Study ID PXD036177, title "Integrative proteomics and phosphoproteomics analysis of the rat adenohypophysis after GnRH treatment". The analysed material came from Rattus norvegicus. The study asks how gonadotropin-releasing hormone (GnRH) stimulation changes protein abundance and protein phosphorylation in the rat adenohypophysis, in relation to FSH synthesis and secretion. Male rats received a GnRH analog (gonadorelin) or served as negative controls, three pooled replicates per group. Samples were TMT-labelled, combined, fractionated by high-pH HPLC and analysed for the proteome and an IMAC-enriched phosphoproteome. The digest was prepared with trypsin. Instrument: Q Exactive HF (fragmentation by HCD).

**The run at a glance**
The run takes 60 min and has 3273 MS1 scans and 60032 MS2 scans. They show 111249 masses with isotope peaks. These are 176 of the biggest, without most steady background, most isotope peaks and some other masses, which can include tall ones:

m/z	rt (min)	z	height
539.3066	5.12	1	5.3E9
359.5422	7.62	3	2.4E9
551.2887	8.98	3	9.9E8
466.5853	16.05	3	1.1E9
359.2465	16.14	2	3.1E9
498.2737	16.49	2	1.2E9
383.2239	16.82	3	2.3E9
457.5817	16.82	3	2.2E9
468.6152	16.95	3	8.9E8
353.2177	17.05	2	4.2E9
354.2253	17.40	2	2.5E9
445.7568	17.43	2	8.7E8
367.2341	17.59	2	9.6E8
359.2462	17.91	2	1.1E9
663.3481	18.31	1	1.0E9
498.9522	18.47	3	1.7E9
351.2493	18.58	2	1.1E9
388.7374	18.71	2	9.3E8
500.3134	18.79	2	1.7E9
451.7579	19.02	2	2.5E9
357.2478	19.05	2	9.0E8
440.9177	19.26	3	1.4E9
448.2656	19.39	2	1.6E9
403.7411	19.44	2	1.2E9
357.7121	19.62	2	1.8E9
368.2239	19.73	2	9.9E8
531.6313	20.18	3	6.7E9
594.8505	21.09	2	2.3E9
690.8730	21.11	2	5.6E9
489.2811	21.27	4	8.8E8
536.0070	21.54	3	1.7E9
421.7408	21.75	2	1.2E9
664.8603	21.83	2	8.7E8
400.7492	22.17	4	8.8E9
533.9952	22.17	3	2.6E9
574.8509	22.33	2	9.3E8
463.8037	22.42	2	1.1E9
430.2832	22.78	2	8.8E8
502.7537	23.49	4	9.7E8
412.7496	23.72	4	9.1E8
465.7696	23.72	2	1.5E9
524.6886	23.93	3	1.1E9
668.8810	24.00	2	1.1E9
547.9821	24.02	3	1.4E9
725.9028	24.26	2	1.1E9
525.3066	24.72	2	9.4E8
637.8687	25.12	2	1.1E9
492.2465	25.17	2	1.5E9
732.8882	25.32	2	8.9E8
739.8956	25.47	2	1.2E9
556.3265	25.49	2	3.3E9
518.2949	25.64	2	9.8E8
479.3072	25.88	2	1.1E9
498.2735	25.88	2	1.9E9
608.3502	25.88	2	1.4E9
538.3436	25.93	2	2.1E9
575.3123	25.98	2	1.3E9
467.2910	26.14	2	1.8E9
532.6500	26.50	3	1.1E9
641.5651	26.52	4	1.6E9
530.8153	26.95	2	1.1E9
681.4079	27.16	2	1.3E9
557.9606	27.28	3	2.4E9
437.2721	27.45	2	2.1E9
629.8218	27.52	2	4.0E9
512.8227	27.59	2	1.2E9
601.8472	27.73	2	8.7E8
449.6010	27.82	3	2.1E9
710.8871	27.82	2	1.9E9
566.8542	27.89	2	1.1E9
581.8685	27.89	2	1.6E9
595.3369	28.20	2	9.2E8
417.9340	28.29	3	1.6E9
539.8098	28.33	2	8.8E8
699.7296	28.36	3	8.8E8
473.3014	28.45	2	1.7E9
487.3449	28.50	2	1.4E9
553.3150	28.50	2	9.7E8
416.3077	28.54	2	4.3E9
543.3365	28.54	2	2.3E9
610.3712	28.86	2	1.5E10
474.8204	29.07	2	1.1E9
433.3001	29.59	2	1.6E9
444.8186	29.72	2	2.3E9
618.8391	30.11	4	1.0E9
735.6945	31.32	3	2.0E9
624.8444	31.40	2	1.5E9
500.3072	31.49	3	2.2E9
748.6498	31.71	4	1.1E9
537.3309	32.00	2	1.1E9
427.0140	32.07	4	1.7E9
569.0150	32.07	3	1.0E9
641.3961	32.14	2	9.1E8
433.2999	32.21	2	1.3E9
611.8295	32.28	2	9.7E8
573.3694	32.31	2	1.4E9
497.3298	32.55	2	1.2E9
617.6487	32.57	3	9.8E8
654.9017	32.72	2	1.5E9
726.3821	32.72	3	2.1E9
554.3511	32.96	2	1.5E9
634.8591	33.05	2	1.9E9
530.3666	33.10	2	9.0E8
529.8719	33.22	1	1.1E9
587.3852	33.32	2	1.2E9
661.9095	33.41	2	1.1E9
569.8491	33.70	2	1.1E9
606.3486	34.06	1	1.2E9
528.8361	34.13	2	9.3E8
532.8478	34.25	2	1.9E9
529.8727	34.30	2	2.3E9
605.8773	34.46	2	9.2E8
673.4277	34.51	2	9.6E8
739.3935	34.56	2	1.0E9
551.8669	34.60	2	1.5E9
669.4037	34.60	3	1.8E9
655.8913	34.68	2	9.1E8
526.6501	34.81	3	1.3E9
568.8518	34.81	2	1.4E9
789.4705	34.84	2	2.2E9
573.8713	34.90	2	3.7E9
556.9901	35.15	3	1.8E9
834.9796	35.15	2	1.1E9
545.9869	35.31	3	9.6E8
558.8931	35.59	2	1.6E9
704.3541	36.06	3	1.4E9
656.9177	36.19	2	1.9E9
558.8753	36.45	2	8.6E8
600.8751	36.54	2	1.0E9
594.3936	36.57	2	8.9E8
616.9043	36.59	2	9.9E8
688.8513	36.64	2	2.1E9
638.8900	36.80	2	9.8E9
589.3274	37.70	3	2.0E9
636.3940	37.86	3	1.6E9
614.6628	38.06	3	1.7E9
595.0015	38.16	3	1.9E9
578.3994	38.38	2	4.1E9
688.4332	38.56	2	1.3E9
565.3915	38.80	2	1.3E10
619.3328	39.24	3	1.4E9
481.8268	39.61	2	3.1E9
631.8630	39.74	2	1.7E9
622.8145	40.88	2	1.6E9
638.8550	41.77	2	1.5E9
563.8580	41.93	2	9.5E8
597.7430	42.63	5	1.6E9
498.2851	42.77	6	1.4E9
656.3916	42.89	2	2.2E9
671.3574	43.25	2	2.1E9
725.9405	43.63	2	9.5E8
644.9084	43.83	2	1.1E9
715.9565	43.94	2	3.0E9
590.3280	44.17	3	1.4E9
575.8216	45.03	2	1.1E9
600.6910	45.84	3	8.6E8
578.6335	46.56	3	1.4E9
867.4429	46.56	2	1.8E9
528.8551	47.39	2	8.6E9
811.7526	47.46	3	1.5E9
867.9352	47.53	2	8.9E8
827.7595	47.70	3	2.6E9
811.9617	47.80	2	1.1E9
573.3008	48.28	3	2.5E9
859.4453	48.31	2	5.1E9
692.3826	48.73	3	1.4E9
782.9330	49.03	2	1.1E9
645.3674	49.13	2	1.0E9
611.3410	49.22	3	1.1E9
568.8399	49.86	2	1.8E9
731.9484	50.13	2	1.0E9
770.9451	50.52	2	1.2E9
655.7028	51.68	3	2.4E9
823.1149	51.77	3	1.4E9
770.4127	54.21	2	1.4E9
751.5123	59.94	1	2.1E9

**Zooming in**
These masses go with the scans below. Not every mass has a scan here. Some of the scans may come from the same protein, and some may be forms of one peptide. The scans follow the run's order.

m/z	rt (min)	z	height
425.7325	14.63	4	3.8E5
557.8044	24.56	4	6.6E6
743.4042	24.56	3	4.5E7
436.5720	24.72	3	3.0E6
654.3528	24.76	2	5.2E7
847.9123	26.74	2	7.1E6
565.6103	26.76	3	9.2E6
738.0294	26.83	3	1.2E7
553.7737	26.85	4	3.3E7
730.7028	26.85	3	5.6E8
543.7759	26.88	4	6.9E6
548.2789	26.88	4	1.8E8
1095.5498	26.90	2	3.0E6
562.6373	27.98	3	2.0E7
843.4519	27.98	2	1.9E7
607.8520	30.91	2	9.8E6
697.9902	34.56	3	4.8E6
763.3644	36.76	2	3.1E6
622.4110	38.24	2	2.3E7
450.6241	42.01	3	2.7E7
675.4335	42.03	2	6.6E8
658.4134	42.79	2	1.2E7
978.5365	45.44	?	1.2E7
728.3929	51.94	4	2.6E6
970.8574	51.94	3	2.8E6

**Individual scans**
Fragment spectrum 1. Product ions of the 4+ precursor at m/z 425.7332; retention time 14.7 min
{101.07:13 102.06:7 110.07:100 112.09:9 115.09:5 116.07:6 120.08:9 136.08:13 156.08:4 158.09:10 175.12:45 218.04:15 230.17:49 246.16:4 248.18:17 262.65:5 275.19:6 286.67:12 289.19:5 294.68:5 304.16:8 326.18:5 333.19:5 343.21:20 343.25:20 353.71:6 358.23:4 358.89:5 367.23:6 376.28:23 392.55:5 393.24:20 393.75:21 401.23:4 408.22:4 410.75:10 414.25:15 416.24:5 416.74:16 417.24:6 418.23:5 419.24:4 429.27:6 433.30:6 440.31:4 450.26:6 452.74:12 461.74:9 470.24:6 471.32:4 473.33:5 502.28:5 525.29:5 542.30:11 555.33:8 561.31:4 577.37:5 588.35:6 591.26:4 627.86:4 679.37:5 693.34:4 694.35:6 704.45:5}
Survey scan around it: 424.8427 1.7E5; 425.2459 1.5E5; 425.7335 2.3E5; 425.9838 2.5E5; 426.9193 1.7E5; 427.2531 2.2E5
Peaks accounted for: 175.12 y1 | 246.16 y2 | 343.21 y3 | 414.25 y4 | 542.30 y5 | 679.37 y6 | 343.25 b1 | 440.31 b2 | 577.37 b3 | 289.19 b3++ | 353.71 b4++ | 418.23 b5++ | 461.74 b6++ | 158.09 y1-NH3 | 326.18 y3-NH3 | 525.29 y5-NH3 | 452.74 b6-H2O++ | 502.28 b7-H2O++ | 101.07 immonium Q | 102.06 immonium E | 110.07 immonium H | 112.09 immonium R-NH3 | 230.17 intact tag
Candidate sequences: {"[TMT6plex]-IPHEESVHQAPAR": "secure"}
From: Zinc finger protein 777 (Zfp777, A0A8I5ZP65)

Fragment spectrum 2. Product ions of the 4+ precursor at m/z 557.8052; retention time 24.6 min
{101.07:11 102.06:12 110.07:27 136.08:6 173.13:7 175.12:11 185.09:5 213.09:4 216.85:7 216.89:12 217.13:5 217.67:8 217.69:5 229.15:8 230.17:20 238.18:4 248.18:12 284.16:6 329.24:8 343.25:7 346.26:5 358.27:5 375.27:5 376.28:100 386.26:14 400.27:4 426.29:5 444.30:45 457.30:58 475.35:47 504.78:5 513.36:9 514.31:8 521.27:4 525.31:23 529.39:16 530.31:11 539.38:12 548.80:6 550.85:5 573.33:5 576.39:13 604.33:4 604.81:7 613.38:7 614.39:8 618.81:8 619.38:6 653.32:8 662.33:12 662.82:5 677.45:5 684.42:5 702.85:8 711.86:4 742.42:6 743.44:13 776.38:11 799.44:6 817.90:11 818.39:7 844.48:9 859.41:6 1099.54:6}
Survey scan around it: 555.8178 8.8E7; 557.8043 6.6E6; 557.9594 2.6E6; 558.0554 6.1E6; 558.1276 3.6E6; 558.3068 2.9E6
Peaks accounted for: 376.28 y1 | 475.35 y2 | 238.18 y2++ | 576.39 y3 | 677.45 y4 | 329.24 b1 | 457.30 b2 | 684.42 b4 | 799.44 b5 | 1099.54 b8 | 618.81 b9++ | 662.33 b10++ | 711.86 b11++ | 776.38 b12++ | 358.27 y1-H2O | 653.32 b10-H2O++ | 702.85 b11-H2O++ | 817.90 b13-H2O++ | 818.39 b13-NH3++ | 101.07 immonium Q | 102.06 immonium E | 110.07 immonium H | 230.17 intact tag
Candidate sequences: {"[TMT6plex]-VQVQDNEGHSVETTVK[TMT6plex]": "secure"}
From: Filamin A (Flna, A0A8I5ZV49)

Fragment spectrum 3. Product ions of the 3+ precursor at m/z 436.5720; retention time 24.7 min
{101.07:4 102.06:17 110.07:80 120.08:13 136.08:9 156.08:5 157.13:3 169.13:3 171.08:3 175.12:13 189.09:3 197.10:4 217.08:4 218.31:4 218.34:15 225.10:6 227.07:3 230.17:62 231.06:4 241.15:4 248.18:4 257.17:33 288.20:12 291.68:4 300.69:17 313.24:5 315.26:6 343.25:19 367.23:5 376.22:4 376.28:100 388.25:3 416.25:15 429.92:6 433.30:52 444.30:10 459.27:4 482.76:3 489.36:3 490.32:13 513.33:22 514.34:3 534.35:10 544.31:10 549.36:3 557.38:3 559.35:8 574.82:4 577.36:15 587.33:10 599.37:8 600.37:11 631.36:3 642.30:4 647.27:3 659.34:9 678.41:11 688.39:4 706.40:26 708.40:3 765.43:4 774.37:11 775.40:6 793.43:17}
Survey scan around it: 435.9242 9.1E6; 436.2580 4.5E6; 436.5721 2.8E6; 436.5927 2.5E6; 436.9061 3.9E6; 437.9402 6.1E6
Peaks accounted for: 376.28 y1 | 433.30 y2 | 534.35 y3 | 416.25 b1 | 544.31 b2 | 659.34 b3 | 774.37 b4 | 631.36 y4-H2O | 642.30 b3-NH3 | 388.25 a1 | 101.07 immonium Q | 230.17 intact tag
Candidate sequences: {"[TMT6plex]-WQDDTGK[TMT6plex]": "secure"}
From: Large ribosomal subunit protein uL3 (Rpl3, P21531)

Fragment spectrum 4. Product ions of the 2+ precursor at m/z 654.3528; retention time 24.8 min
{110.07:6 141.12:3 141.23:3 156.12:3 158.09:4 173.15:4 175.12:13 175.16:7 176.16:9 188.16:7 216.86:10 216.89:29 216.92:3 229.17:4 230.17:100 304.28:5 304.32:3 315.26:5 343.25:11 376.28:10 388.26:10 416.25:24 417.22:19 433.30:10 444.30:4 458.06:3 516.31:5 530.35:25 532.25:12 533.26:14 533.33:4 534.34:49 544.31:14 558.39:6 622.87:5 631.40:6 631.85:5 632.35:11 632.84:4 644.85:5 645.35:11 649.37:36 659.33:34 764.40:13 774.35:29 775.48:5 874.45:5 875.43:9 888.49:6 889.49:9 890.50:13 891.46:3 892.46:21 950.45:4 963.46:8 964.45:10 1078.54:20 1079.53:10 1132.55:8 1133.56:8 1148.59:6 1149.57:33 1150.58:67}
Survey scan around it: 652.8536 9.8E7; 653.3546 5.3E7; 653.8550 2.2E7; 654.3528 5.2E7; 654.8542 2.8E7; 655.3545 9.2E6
The same neutral mass as scan 3, in a different charge state and at about the same time. Recurring here: that scan's b1, b2, b3, b4, y1, y2 and y3.
Peaks accounted for: 376.28 y1 | 433.30 y2 | 534.34 y3 | 649.37 y4 | 764.40 y5 | 892.46 y6 | 416.25 b1 | 544.31 b2 | 659.33 b3 | 774.35 b4 | 632.35 y4-NH3 | 874.45 y6-H2O | 388.26 a1 | 516.31 a2 | 645.35 p-H2O++ | 230.17 intact tag
Candidate sequences: {"[TMT6plex]-WQDDTGK[TMT6plex]": "secure"}
From: Large ribosomal subunit protein uL3 (Rpl3, P21531)

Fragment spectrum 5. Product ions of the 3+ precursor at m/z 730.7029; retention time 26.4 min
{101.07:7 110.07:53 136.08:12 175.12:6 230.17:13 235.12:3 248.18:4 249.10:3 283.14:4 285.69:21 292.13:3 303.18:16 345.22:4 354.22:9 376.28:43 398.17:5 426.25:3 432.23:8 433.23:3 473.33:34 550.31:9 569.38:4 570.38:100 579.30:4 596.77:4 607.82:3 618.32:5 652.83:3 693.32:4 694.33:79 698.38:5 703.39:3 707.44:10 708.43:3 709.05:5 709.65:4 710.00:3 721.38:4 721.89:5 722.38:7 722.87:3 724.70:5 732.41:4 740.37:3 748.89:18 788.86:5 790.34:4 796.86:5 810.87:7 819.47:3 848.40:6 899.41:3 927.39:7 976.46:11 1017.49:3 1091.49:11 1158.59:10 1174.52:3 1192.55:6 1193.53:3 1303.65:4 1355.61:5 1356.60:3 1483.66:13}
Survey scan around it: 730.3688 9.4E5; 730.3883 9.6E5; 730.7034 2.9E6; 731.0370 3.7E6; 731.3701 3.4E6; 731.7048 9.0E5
Peaks accounted for: 376.28 y1 | 473.33 y2 | 570.38 y3 | 285.69 y3++ | 707.44 y4 | 354.22 y4++ | 550.31 y7++ | 607.82 y8++ | 748.89 y11++ | 432.23 b2 | 579.30 b3 | 694.33 b4 | 848.40 b6 | 976.46 b7 | 1091.49 b8 | 1192.55 b9 | 1355.61 b10 | 1483.66 b11 | 810.87 b12++ | 740.37 y11-NH3++ | 1174.52 b9-H2O | 899.41 b14-NH3++ | 724.70 p-H2O+++ | 235.12 int. HP | 283.14 int. PGQ | 292.13 int. YQ | 398.17 int. DPGQ | 101.07 immonium Q | 110.07 immonium H | 136.08 immonium Y | 230.17 intact tag
Candidate sequences: {"[TMT6plex]-SDFDPGQDTYQHPPK[TMT6plex]": "secure"}
From: Aconitate hydratase, mitochondrial (Aco2, Q9ER34)

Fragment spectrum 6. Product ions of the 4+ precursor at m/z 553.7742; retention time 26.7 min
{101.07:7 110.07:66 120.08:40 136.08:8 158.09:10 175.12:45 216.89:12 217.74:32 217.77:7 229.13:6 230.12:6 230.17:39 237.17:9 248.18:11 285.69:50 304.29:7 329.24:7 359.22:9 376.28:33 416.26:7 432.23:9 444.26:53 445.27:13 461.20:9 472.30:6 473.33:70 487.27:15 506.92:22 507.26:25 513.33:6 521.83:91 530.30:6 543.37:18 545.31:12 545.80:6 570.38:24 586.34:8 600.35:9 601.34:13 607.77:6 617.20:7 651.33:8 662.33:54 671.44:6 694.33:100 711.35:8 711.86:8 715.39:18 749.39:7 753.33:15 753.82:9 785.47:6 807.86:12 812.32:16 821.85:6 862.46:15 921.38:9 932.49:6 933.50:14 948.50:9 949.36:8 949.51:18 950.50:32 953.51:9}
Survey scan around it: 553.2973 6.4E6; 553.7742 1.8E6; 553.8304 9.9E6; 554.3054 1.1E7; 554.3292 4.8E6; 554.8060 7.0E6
Peaks accounted for: 376.28 y1 | 473.33 y2 | 237.17 y2++ | 570.38 y3 | 285.69 y3++ | 711.35 y10++ | 506.92 y11+++ | 432.23 b2 | 694.33 b4 | 821.85 b12++ | 101.07 immonium Q | 110.07 immonium H | 120.08 immonium F | 136.08 immonium Y | 230.17 intact tag | 507.26 y11+++ 13C
Candidate sequences: {"[TMT6plex]-SDFDPGQDTYQHPPK[TMT6plex] and a sodium ion in place of a proton (+21.982 Da), position not fixed by the fragments": "uncertain"}
From: Aconitate hydratase, mitochondrial (Aco2, Q9ER34), if the peptide is right

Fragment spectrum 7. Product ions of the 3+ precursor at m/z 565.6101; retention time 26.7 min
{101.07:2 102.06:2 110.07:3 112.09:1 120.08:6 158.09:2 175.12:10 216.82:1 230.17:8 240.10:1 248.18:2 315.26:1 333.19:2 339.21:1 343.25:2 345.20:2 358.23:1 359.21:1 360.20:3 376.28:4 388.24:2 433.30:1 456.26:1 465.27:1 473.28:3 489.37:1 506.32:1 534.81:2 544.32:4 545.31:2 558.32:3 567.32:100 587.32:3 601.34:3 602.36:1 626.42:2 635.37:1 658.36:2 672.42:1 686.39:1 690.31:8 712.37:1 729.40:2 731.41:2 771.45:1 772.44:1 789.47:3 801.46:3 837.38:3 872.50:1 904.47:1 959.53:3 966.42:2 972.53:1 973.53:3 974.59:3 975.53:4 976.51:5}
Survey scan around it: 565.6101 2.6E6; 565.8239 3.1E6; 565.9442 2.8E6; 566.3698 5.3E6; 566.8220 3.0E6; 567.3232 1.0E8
Peaks accounted for: 175.12 y1 | 360.20 y3 | 473.28 y4 | 601.34 y5 | 729.40 y6 | 358.23 b1 | 690.31 b4 | 837.38 b5 | 966.42 b6 | 158.09 y1-NH3 | 456.26 y4-NH3 | 712.37 y6-NH3 | 101.07 immonium Q | 102.06 immonium E | 112.09 immonium R-NH3 | 120.08 immonium F | 230.17 intact tag
Candidate sequences: {"[TMT6plex]-QC[Carbamidomethyl]GDFEQQLANR": "secure"}
From: Conserved oligomeric Golgi complex subunit 7 (Cog7, Q3T1G7)

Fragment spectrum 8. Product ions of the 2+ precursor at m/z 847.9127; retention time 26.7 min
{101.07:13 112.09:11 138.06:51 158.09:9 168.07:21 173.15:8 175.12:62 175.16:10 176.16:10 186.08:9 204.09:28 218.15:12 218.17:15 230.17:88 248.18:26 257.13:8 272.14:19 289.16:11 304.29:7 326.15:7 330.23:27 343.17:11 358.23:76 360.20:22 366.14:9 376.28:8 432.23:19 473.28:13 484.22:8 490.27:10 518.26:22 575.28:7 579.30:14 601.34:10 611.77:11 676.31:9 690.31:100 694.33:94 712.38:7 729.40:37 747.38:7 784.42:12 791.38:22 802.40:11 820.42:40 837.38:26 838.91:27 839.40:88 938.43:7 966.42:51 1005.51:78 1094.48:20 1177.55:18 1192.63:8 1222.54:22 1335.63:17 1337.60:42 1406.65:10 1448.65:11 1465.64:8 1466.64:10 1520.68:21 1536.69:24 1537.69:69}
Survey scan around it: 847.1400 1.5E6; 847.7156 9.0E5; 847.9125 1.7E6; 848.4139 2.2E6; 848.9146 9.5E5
The same neutral mass as scan 7, at another charge and at about the same time. The peaks in common include that scan's b4, b5, b6, y1, y3, y4, y5 and y6.
Peaks accounted for: 175.12 y1 | 289.16 y2 | 360.20 y3 | 473.28 y4 | 601.34 y5 | 729.40 y6 | 1005.51 y8 | 1177.55 y10 | 1337.60 y11 | 358.23 b1 | 518.26 b2 | 575.28 b3 | 690.31 b4 | 837.38 b5 | 966.42 b6 | 1094.48 b7 | 1222.54 b8 | 1335.63 b9 | 1406.65 b10 | 158.09 y1-NH3 | 272.14 y2-NH3 | 343.17 y3-NH3 | 712.38 y6-NH3 | 330.23 a1 | 490.27 a2 | 938.43 a6 | 838.91 p-H2O++ | 839.40 p-NH3++ | 257.13 int. QQ | 101.07 immonium Q | 112.09 immonium R-NH3 | 230.17 intact tag
Candidate sequences: {"[TMT6plex]-QC[Carbamidomethyl]GDFEQQLANR": "secure"}
From: Conserved oligomeric Golgi complex subunit 7 (Cog7, Q3T1G7)

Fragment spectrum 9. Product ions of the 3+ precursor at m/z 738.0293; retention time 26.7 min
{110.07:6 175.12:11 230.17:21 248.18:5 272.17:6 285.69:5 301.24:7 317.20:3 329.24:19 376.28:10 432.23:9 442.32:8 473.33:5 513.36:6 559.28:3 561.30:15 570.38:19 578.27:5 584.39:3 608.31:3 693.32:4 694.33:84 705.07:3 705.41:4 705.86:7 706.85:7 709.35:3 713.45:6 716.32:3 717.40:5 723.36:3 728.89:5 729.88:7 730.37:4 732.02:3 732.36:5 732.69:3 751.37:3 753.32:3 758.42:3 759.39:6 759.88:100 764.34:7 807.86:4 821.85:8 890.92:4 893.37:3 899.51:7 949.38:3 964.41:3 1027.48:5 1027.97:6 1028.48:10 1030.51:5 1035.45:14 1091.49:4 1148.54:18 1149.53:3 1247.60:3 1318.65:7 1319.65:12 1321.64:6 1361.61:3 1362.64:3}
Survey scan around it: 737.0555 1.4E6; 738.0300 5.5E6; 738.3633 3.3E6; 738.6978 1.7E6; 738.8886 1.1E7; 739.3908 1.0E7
Peaks accounted for: no assignments
Candidate sequences: no reliable match

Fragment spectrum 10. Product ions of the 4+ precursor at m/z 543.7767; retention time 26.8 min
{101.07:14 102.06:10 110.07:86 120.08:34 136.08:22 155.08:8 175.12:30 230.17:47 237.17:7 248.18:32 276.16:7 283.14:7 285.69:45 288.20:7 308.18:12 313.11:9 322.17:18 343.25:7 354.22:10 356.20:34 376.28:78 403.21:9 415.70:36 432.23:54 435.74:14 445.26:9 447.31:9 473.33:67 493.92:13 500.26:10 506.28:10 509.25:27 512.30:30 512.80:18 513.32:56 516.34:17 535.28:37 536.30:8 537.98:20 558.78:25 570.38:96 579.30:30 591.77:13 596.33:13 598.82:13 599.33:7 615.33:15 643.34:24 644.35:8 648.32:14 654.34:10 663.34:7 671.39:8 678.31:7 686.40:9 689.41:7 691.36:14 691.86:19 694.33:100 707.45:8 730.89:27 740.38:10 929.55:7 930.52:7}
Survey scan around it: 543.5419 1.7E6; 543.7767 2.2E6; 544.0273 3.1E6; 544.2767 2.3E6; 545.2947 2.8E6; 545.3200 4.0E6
Relative to scan 5, the neutral mass is about 18.01 Da lighter. The peaks in common include that scan's b3, b4, y1, y2, y3, y3++, y4 and y4++. Moved by the same mass, divided by the ion's charge: scan 5's y8++ to 598.82.
Peaks accounted for: 376.28 y1 | 473.33 y2 | 237.17 y2++ | 570.38 y3 | 285.69 y3++ | 707.45 y4 | 354.22 y4++ | 598.82 y8++ | 691.36 y10++ | 432.23 b2 | 579.30 b3 | 694.33 b4 | 654.34 y9-NH3++ | 730.89 y11-H2O++ | 155.08 int. PG | 283.14 int. PGQ | 101.07 immonium Q | 110.07 immonium H | 120.08 immonium F | 136.08 immonium Y | 230.17 intact tag | 691.86 y10++ 13C
Candidate sequences: {"[TMT6plex]-SDFDPGQDT[Dehydrated]YQHPPK[TMT6plex]": "uncertain", "[TMT6plex]-SDFDPGQD[Dehydrated]TYQHPPK[TMT6plex]": "outside chance"}
The peaks do not settle the modification site.
From: Aconitate hydratase, mitochondrial (Aco2, Q9ER34)

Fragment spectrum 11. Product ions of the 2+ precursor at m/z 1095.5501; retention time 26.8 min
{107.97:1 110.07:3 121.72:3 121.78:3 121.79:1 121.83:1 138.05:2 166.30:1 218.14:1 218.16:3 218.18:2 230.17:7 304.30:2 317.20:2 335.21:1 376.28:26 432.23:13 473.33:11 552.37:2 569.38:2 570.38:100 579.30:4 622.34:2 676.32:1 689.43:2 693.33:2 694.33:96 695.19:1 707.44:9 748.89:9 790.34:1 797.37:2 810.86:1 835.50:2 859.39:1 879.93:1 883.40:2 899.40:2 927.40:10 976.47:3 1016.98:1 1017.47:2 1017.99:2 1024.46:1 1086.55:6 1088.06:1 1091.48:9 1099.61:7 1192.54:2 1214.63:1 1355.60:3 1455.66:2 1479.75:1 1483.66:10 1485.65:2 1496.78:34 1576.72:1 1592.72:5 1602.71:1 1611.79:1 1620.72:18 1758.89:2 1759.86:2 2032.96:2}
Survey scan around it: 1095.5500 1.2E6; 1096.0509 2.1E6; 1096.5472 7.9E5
Same neutral mass as scan 5, in a different charge state and at about the same time. Shared peaks include scan 5's b10, b11, b12++, y1, y2, y3, y4 and y11++.
Peaks accounted for: 376.28 y1 | 473.33 y2 | 570.38 y3 | 707.44 y4 | 835.50 y5 | 1099.61 y7 | 1214.63 y8 | 1496.78 y11 | 748.89 y11++ | 1611.79 y12 | 879.93 y13++ | 317.20 b1 | 432.23 b2 | 579.30 b3 | 694.33 b4 | 976.47 b7 | 1091.48 b8 | 1192.54 b9 | 1355.60 b10 | 1483.66 b11 | 1620.72 b12 | 810.86 b12++ | 859.39 b13++ | 552.37 y3-H2O | 689.43 y4-H2O | 1479.75 y11-NH3 | 676.32 b4-H2O | 1602.71 b12-H2O | 899.40 b14-NH3++ | 1455.66 a11 | 1592.72 a12 | 1086.55 p-H2O++ | 110.07 immonium H | 230.17 intact tag
Candidate sequences: {"[TMT6plex]-SDFDPGQDTYQHPPK[TMT6plex]": "secure"}
From: Aconitate hydratase, mitochondrial (Aco2, Q9ER34)

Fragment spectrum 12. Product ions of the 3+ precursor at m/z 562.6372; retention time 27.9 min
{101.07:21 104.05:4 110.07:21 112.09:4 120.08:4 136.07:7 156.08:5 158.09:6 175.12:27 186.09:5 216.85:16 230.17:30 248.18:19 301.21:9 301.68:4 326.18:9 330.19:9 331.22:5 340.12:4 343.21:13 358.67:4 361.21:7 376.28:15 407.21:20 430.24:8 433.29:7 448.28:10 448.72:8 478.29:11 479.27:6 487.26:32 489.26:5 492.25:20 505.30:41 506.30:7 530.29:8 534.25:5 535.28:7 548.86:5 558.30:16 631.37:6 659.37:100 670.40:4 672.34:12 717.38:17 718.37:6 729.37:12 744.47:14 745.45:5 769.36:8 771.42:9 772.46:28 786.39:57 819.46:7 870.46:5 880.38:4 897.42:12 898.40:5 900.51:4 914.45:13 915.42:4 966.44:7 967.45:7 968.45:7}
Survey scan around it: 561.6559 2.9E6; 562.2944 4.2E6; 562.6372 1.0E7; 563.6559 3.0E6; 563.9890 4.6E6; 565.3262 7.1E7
Peaks accounted for: 175.12 y1 | 343.21 y3 | 430.24 y4 | 487.26 y5 | 558.30 y6 | 672.34 y7 | 729.37 y8 | 786.39 y9 | 914.45 y10 | 301.21 b1 | 448.28 b2 | 505.30 b3 | 659.37 b5 | 772.46 b6 | 900.51 b7 | 158.09 y1-NH3 | 326.18 y3-NH3 | 769.36 y9-NH3 | 897.42 y10-NH3 | 448.72 y10-H2O++ | 744.47 a6 | 186.09 int. QG | 101.07 immonium Q | 112.09 immonium R-NH3 | 120.08 immonium F | 230.17 intact tag
Candidate sequences: {"[TMT6plex]-AFGPGLQGGNAGSPAR": "secure"}
From: Filamin A (Flna, A0A8I5ZV49)

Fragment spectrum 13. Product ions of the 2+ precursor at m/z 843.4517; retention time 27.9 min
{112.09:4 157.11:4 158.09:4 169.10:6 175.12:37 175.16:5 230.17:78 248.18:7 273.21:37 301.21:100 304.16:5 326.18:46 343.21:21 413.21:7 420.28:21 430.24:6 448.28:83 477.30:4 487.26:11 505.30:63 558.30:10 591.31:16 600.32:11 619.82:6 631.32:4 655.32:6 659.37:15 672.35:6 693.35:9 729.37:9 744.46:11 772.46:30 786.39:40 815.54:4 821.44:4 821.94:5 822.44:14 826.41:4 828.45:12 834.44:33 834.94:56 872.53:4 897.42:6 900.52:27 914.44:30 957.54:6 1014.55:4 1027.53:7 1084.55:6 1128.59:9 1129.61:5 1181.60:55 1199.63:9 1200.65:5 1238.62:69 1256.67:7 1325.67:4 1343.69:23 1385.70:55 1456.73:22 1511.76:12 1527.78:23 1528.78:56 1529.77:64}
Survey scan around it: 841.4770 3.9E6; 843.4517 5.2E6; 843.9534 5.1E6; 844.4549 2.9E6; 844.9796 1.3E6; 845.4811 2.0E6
Same neutral mass as scan 12, in a different charge state and at about the same time. Recurring here: scan 12's y3, y4, y5, y6, y7, y8, y9 and y10.
Peaks accounted for: 175.12 y1 | 343.21 y3 | 430.24 y4 | 487.26 y5 | 558.30 y6 | 672.35 y7 | 729.37 y8 | 786.39 y9 | 914.44 y10 | 1027.53 y11 | 1084.55 y12 | 1181.60 y13 | 591.31 y13++ | 1238.62 y14 | 619.82 y14++ | 1385.70 y15 | 693.35 y15++ | 301.21 b1 | 448.28 b2 | 505.30 b3 | 659.37 b5 | 772.46 b6 | 900.52 b7 | 957.54 b8 | 1014.55 b9 | 1128.59 b10 | 1199.63 b11 | 1256.67 b12 | 1343.69 b13 | 1511.76 b15 | 157.11 y1-H2O | 158.09 y1-NH3 | 326.18 y3-NH3 | 413.21 y4-NH3 | 655.32 y7-NH3 | 897.42 y10-NH3 | 1325.67 b13-H2O | 273.21 a1 | 420.28 a2 | 477.30 a3 | 744.46 a6 | 872.53 a7 | 834.44 p-H2O++ | 834.94 p-NH3++ | 169.10 int. PA | 112.09 immonium R-NH3 | 230.17 intact tag
Candidate sequences: {"[TMT6plex]-AFGPGLQGGNAGSPAR": "secure"}
From: Filamin A (Flna, A0A8I5ZV49)

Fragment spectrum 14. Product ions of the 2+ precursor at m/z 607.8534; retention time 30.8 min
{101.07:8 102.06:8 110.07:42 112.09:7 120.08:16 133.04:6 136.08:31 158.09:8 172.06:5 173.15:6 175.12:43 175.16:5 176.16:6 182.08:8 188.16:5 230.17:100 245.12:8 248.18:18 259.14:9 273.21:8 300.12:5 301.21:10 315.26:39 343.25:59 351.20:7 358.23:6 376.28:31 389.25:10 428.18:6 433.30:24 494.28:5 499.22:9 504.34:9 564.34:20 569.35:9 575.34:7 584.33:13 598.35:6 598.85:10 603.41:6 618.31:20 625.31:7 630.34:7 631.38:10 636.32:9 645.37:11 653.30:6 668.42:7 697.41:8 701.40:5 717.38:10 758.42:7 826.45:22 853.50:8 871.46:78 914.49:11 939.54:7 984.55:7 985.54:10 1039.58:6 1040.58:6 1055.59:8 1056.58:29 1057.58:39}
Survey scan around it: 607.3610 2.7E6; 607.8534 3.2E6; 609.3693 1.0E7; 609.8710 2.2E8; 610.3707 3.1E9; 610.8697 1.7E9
Peaks accounted for: 175.12 y1 | 389.25 y3 | 631.38 y5 | 914.49 y8 | 301.21 b1 | 358.23 b2 | 584.33 b4 | 697.41 b5 | 826.45 b6 | 939.54 b7 | 1040.58 b8 | 158.09 y1-NH3 | 259.14 y2-NH3 | 273.21 a1 | 598.85 p-H2O++ | 102.06 immonium E | 112.09 immonium R-NH3 | 230.17 intact tag
Candidate sequences: {"[TMT6plex]-AGPELELTR": "secure"}
From: Conserved oligomeric Golgi complex subunit 7 (Cog7, Q3T1G7)

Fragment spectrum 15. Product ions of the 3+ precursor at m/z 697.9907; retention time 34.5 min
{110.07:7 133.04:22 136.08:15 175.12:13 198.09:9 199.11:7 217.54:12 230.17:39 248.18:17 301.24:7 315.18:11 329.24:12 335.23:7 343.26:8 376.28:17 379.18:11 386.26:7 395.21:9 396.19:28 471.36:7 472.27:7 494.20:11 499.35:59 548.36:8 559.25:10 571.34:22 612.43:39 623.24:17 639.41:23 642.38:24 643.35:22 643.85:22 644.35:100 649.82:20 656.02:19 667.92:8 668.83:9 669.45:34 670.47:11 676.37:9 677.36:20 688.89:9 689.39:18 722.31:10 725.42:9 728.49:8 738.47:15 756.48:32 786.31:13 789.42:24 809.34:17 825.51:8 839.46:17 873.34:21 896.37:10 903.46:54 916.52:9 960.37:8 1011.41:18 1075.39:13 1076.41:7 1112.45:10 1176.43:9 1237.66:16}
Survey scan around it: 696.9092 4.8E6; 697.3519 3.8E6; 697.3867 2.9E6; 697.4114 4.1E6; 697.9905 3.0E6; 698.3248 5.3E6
Peaks accounted for: 175.12 y1 | 379.18 y3 | 494.20 y4 | 623.24 y5 | 786.31 y6 | 873.34 y7 | 960.37 y8 | 1075.39 y9 | 329.24 b1 | 386.26 b2 | 499.35 b3 | 612.43 b4 | 669.45 b5 | 756.48 b6 | 916.52 b7 | 315.18 y3-CH4SO | 559.25 y5-CH4SO | 722.31 y6-CH4SO | 809.34 y7-CH4SO | 896.37 y8-CH4SO | 1011.41 y9-CH4SO | 1112.45 y10-CH4SO | 738.47 b6-H2O | 301.24 a1 | 471.36 a3 | 133.04 immonium C(cam) | 136.08 immonium Y | 230.17 intact tag
Candidate sequences: {"[TMT6plex]-VGLIGSC[Carbamidomethyl]TN[Deamidated]SSYEDM[Oxidation]GR": "secure"}
From: Aconitate hydratase, mitochondrial (Aco2, Q9ER34)

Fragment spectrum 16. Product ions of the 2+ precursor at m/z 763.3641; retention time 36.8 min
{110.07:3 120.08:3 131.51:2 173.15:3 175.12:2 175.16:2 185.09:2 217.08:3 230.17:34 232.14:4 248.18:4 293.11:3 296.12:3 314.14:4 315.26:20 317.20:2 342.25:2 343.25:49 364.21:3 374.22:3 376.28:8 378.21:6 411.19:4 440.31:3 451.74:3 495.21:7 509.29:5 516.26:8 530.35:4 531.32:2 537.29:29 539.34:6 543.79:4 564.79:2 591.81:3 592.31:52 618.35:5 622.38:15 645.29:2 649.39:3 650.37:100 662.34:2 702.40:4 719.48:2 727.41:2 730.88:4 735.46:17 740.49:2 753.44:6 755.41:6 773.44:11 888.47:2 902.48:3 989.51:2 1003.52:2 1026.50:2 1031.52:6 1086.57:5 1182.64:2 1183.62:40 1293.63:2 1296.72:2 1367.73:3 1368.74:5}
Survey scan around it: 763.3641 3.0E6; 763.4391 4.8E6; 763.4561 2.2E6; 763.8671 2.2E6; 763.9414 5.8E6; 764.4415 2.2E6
Peaks accounted for: 495.21 y4 | 531.32 b3 | 618.35 b4 | 755.41 b5 | 378.21 b5++ | 902.48 b6 | 451.74 b6++ | 1031.52 b7 | 516.26 b7++ | 564.79 b8++ | 293.11 y2-H2O | 727.41 a5 | 1003.52 a7 | 110.07 immonium H | 120.08 immonium F | 230.17 intact tag
Candidate sequences: {"[TMT6plex]-VAMSHFEPSEY": "favoured"}
From: Aconitate hydratase, mitochondrial (Aco2, Q9ER34), if the peptide is right

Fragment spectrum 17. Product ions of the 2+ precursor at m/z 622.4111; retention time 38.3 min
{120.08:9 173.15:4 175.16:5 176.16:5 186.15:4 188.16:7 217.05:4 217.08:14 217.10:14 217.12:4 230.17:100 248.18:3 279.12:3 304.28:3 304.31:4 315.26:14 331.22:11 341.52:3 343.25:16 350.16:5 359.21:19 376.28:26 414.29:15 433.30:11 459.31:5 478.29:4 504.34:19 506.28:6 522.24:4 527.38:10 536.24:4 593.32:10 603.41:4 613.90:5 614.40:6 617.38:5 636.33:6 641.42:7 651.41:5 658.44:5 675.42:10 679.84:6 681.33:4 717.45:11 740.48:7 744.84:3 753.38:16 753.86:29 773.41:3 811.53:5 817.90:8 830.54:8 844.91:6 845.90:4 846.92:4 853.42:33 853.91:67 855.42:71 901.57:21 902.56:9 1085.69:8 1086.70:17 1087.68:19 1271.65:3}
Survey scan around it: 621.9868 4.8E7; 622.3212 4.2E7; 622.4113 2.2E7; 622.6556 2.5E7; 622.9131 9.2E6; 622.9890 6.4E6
Peaks accounted for: 376.28 y1 | 433.30 y2 | 504.34 y3 | 603.41 y4 | 717.45 y5 | 830.54 y6 | 901.57 y7 | 343.25 b1 | 414.29 b2 | 527.38 b3 | 641.42 b4 | 740.48 b5 | 811.53 b6 | 315.26 a1 | 613.90 p-NH3++ | 230.17 intact tag | 614.40 p-NH3++ 13C
Candidate sequences: {"[TMT6plex]-IALNVAGK[TMT6plex]": "secure"}
From: TBC1 domain family member 23 (Tbc1d23, D4AAH9)

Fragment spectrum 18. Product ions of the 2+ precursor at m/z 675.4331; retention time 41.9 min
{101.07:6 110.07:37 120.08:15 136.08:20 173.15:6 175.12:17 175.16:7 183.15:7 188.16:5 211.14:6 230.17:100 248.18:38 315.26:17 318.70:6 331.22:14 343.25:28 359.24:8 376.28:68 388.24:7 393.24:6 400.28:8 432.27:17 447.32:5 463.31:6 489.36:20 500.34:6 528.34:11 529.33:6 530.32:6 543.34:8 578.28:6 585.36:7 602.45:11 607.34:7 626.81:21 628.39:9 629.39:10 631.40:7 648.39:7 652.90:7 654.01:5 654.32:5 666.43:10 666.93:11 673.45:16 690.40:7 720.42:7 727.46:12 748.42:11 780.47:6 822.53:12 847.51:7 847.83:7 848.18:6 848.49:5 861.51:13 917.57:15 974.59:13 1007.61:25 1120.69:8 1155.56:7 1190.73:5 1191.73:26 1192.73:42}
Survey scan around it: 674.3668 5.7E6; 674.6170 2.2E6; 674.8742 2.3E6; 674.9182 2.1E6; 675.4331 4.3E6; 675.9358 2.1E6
Peaks accounted for: 376.28 y1 | 489.36 y2 | 602.45 y3 | 822.53 y5 | 1007.61 y7 | 343.25 b1 | 400.28 b2 | 528.34 b3 | 585.36 b4 | 748.42 b5 | 861.51 b6 | 974.59 b7 | 315.26 a1 | 500.34 a3 | 720.42 a5 | 666.43 p-H2O++ | 666.93 p-NH3++ | 101.07 immonium Q | 136.08 immonium Y | 230.17 intact tag
Candidate sequences: {"[TMT6plex]-IGQGYLIK[TMT6plex]": "secure"}
From: Large ribosomal subunit protein uL3 (Rpl3, P21531)

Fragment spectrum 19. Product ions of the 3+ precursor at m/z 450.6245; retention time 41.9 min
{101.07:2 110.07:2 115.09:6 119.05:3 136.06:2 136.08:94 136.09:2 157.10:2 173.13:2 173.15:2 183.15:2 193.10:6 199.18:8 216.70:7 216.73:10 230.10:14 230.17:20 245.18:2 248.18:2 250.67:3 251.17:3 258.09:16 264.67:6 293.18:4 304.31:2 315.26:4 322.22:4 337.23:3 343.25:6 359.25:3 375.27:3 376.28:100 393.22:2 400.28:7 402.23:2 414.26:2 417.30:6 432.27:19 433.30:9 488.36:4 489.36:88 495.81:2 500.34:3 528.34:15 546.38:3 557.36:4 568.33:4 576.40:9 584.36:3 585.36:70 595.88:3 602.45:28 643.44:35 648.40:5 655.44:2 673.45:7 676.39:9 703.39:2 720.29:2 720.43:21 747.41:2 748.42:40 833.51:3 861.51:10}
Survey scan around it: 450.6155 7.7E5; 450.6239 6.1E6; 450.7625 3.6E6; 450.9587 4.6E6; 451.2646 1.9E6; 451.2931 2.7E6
Same neutral mass as scan 18, in a different charge state and at about the same time. The peaks in common include that scan's b2, b3, b4, b5, b6, y1, y2 and y3.
Peaks accounted for: 376.28 y1 | 489.36 y2 | 245.18 y2++ | 602.45 y3 | 343.25 b1 | 400.28 b2 | 528.34 b3 | 585.36 b4 | 748.42 b5 | 861.51 b6 | 359.25 y1-NH3 | 568.33 b4-NH3 | 315.26 a1 | 500.34 a3 | 557.36 a4 | 720.43 a5 | 833.51 a6 | 101.07 immonium Q | 136.08 immonium Y | 230.17 intact tag
Candidate sequences: {"[TMT6plex]-IGQGYLIK[TMT6plex]": "secure"}
From: Large ribosomal subunit protein uL3 (Rpl3, P21531)

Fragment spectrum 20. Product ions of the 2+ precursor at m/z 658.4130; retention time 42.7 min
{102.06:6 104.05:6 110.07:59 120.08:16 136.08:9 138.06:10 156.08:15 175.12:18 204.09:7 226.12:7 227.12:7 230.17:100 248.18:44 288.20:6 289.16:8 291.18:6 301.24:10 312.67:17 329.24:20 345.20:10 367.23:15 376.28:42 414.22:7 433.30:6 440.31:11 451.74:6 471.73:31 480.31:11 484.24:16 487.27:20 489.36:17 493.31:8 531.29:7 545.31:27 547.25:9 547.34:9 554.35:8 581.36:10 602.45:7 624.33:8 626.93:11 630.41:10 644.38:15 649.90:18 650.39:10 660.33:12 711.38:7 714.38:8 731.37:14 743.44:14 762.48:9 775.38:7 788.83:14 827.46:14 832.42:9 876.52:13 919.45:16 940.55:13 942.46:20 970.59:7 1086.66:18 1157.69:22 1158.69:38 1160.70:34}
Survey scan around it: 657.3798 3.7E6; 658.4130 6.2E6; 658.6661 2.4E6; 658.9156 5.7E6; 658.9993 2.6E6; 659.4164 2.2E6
Peaks accounted for: 376.28 y1 | 489.36 y2 | 602.45 y3 | 762.48 y4 | 876.52 y5 | 440.31 b2 | 554.35 b3 | 714.38 b4 | 827.46 b5 | 940.55 b6 | 649.90 p-NH3++ | 230.17 intact tag
Candidate sequences: {"[TMT6plex]-PLNC[Carbamidomethyl]IIK[TMT6plex]": "probable"}
From: Aconitate hydratase, mitochondrial (Aco2, Q9ER34)

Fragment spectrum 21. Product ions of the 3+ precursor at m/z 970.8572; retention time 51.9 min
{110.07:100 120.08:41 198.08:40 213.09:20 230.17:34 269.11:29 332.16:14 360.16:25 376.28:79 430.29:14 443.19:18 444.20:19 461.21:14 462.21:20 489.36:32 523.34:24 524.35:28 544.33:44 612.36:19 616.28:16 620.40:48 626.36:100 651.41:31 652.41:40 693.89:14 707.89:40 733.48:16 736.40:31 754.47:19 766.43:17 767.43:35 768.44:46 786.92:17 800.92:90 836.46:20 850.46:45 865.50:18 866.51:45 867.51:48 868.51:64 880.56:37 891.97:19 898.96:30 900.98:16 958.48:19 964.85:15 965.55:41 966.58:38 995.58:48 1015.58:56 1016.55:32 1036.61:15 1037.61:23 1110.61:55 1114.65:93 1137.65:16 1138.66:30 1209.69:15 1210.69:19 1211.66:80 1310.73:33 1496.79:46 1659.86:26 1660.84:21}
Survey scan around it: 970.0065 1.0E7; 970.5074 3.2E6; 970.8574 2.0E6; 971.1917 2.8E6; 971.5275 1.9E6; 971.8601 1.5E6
Peaks accounted for: 376.28 y1 | 489.36 y2 | 620.40 y3 | 733.48 y4 | 880.56 y5 | 995.58 y6 | 1110.61 y7 | 1211.66 y8 | 1310.73 y9 | 1496.79 y11 | 1659.86 y12 | 898.96 y13++ | 430.29 b2 | 544.33 b3 | 754.47 b5 | 868.51 b7 | 1015.58 b8 | 1114.65 b9 | 626.36 b10++ | 707.89 b11++ | 736.40 b12++ | 800.92 b13++ | 850.46 b14++ | 900.98 b15++ | 891.97 b15-H2O++ | 964.85 p-H2O+++ | 110.07 immonium H | 120.08 immonium F | 230.17 intact tag
Candidate sequences: {"[TMT6plex]-SINPLGGFVHYGEVTN[Deamidated]DFIMLK[TMT6plex]": "secure"}
From: Large ribosomal subunit protein uL3 (Rpl3, P21531)

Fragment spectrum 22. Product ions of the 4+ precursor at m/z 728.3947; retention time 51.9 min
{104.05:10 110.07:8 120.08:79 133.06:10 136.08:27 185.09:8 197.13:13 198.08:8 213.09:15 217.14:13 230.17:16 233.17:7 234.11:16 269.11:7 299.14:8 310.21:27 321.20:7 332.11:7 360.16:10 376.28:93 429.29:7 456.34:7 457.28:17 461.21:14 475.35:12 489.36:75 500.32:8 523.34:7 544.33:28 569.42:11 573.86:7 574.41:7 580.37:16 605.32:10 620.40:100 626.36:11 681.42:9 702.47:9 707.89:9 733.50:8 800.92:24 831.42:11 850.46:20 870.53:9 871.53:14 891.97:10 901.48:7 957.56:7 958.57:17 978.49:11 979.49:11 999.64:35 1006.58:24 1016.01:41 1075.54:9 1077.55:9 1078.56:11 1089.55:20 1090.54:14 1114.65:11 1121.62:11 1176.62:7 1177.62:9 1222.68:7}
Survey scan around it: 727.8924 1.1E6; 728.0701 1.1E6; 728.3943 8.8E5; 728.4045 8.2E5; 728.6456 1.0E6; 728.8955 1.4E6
Same neutral mass as scan 21, in a different charge state and at about the same time. Recurring here: scan 21's b10++, b11++, b13++, b14++, y1, y2, y3 and y4.
Peaks accounted for: 376.28 y1 | 489.36 y2 | 620.40 y3 | 733.50 y4 | 544.33 b3 | 1114.65 b9 | 626.36 b10++ | 707.89 b11++ | 800.92 b13++ | 850.46 b14++ | 1016.01 b17++ | 1089.55 b18++ | 891.97 b15-H2O++ | 332.11 int. TN[Deamidated]D | 104.05 immonium M | 110.07 immonium H | 120.08 immonium F | 136.08 immonium Y | 230.17 intact tag
Candidate sequences: {"[TMT6plex]-SINPLGGFVHYGEVTN[Deamidated]DFIMLK[TMT6plex]": "probable"}
From: Large ribosomal subunit protein uL3 (Rpl3, P21531)

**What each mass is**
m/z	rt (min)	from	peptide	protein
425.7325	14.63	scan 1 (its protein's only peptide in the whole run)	[TMT6plex]-IPHEESVHQAPAR	Zfp777 (rests on one peptide)
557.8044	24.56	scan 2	[TMT6plex]-VQVQDNEGHSVETTVK[TMT6plex]	Flna
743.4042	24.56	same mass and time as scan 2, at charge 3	[TMT6plex]-VQVQDNEGHSVETTVK[TMT6plex]	Flna
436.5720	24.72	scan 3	[TMT6plex]-WQDDTGK[TMT6plex]	Rpl3
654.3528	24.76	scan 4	[TMT6plex]-WQDDTGK[TMT6plex]	Rpl3
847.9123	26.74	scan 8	[TMT6plex]-QC[Carbamidomethyl]GDFEQQLANR	Cog7
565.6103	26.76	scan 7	[TMT6plex]-QC[Carbamidomethyl]GDFEQQLANR	Cog7
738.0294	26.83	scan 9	unassigned	-
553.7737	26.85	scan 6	[TMT6plex]-SDFDPGQDTYQHPPK[TMT6plex] + a sodium ion in place of a proton (+21.982 Da) (site open) (only a guess)	Aco2, if the peptide is right
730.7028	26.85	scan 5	[TMT6plex]-SDFDPGQDTYQHPPK[TMT6plex]	Aco2
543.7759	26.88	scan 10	[TMT6plex]-SDFDPGQDT[Dehydrated]YQHPPK[TMT6plex] (site uncertain)	Aco2
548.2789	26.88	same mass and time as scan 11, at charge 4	[TMT6plex]-SDFDPGQDTYQHPPK[TMT6plex]	Aco2
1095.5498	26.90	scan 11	[TMT6plex]-SDFDPGQDTYQHPPK[TMT6plex]	Aco2
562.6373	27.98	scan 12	[TMT6plex]-AFGPGLQGGNAGSPAR	Flna
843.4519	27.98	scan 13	[TMT6plex]-AFGPGLQGGNAGSPAR	Flna
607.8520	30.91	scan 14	[TMT6plex]-AGPELELTR	Cog7
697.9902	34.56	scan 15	[TMT6plex]-VGLIGSC[Carbamidomethyl]TN[Deamidated]SSYEDM[Oxidation]GR	Aco2
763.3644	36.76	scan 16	[TMT6plex]-VAMSHFEPSEY (uncertain)	Aco2, if the peptide is right
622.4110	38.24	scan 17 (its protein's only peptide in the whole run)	[TMT6plex]-IALNVAGK[TMT6plex]	Tbc1d23 (rests on one peptide)
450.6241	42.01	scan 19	[TMT6plex]-IGQGYLIK[TMT6plex]	Rpl3
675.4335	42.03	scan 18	[TMT6plex]-IGQGYLIK[TMT6plex]	Rpl3
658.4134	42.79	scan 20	[TMT6plex]-PLNC[Carbamidomethyl]IIK[TMT6plex]	Aco2
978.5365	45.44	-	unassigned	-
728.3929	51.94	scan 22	[TMT6plex]-SINPLGGFVHYGEVTN[Deamidated]DFIMLK[TMT6plex]	Rpl3
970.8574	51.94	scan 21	[TMT6plex]-SINPLGGFVHYGEVTN[Deamidated]DFIMLK[TMT6plex]	Rpl3

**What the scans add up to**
- Scans 2, 12 and 13: 2 peptides of Filamin A (Flna, A0A8I5ZV49). These scans cover residues 709-724 and 1072-1087 of its 2647 residues.
- Scans 3, 4, 18, 19, 21 and 22: 3 peptides of Large ribosomal subunit protein uL3 (Rpl3, P21531). These scans cover residues 137-143, 287-294 and 313-334 of its 403 residues.
- Scans 5, 10, 11, 15 and 20: 3 peptides of Aconitate hydratase, mitochondrial (Aco2, Q9ER34). These scans cover residues 379-395, 535-549 and 737-743 of its 780 residues. Scans 6 and 16 may belong here too.
- Scans 7, 8 and 14: 2 peptides of Conserved oligomeric Golgi complex subunit 7 (Cog7, Q3T1G7). These scans cover residues 305-313 and 481-492 of its 770 residues.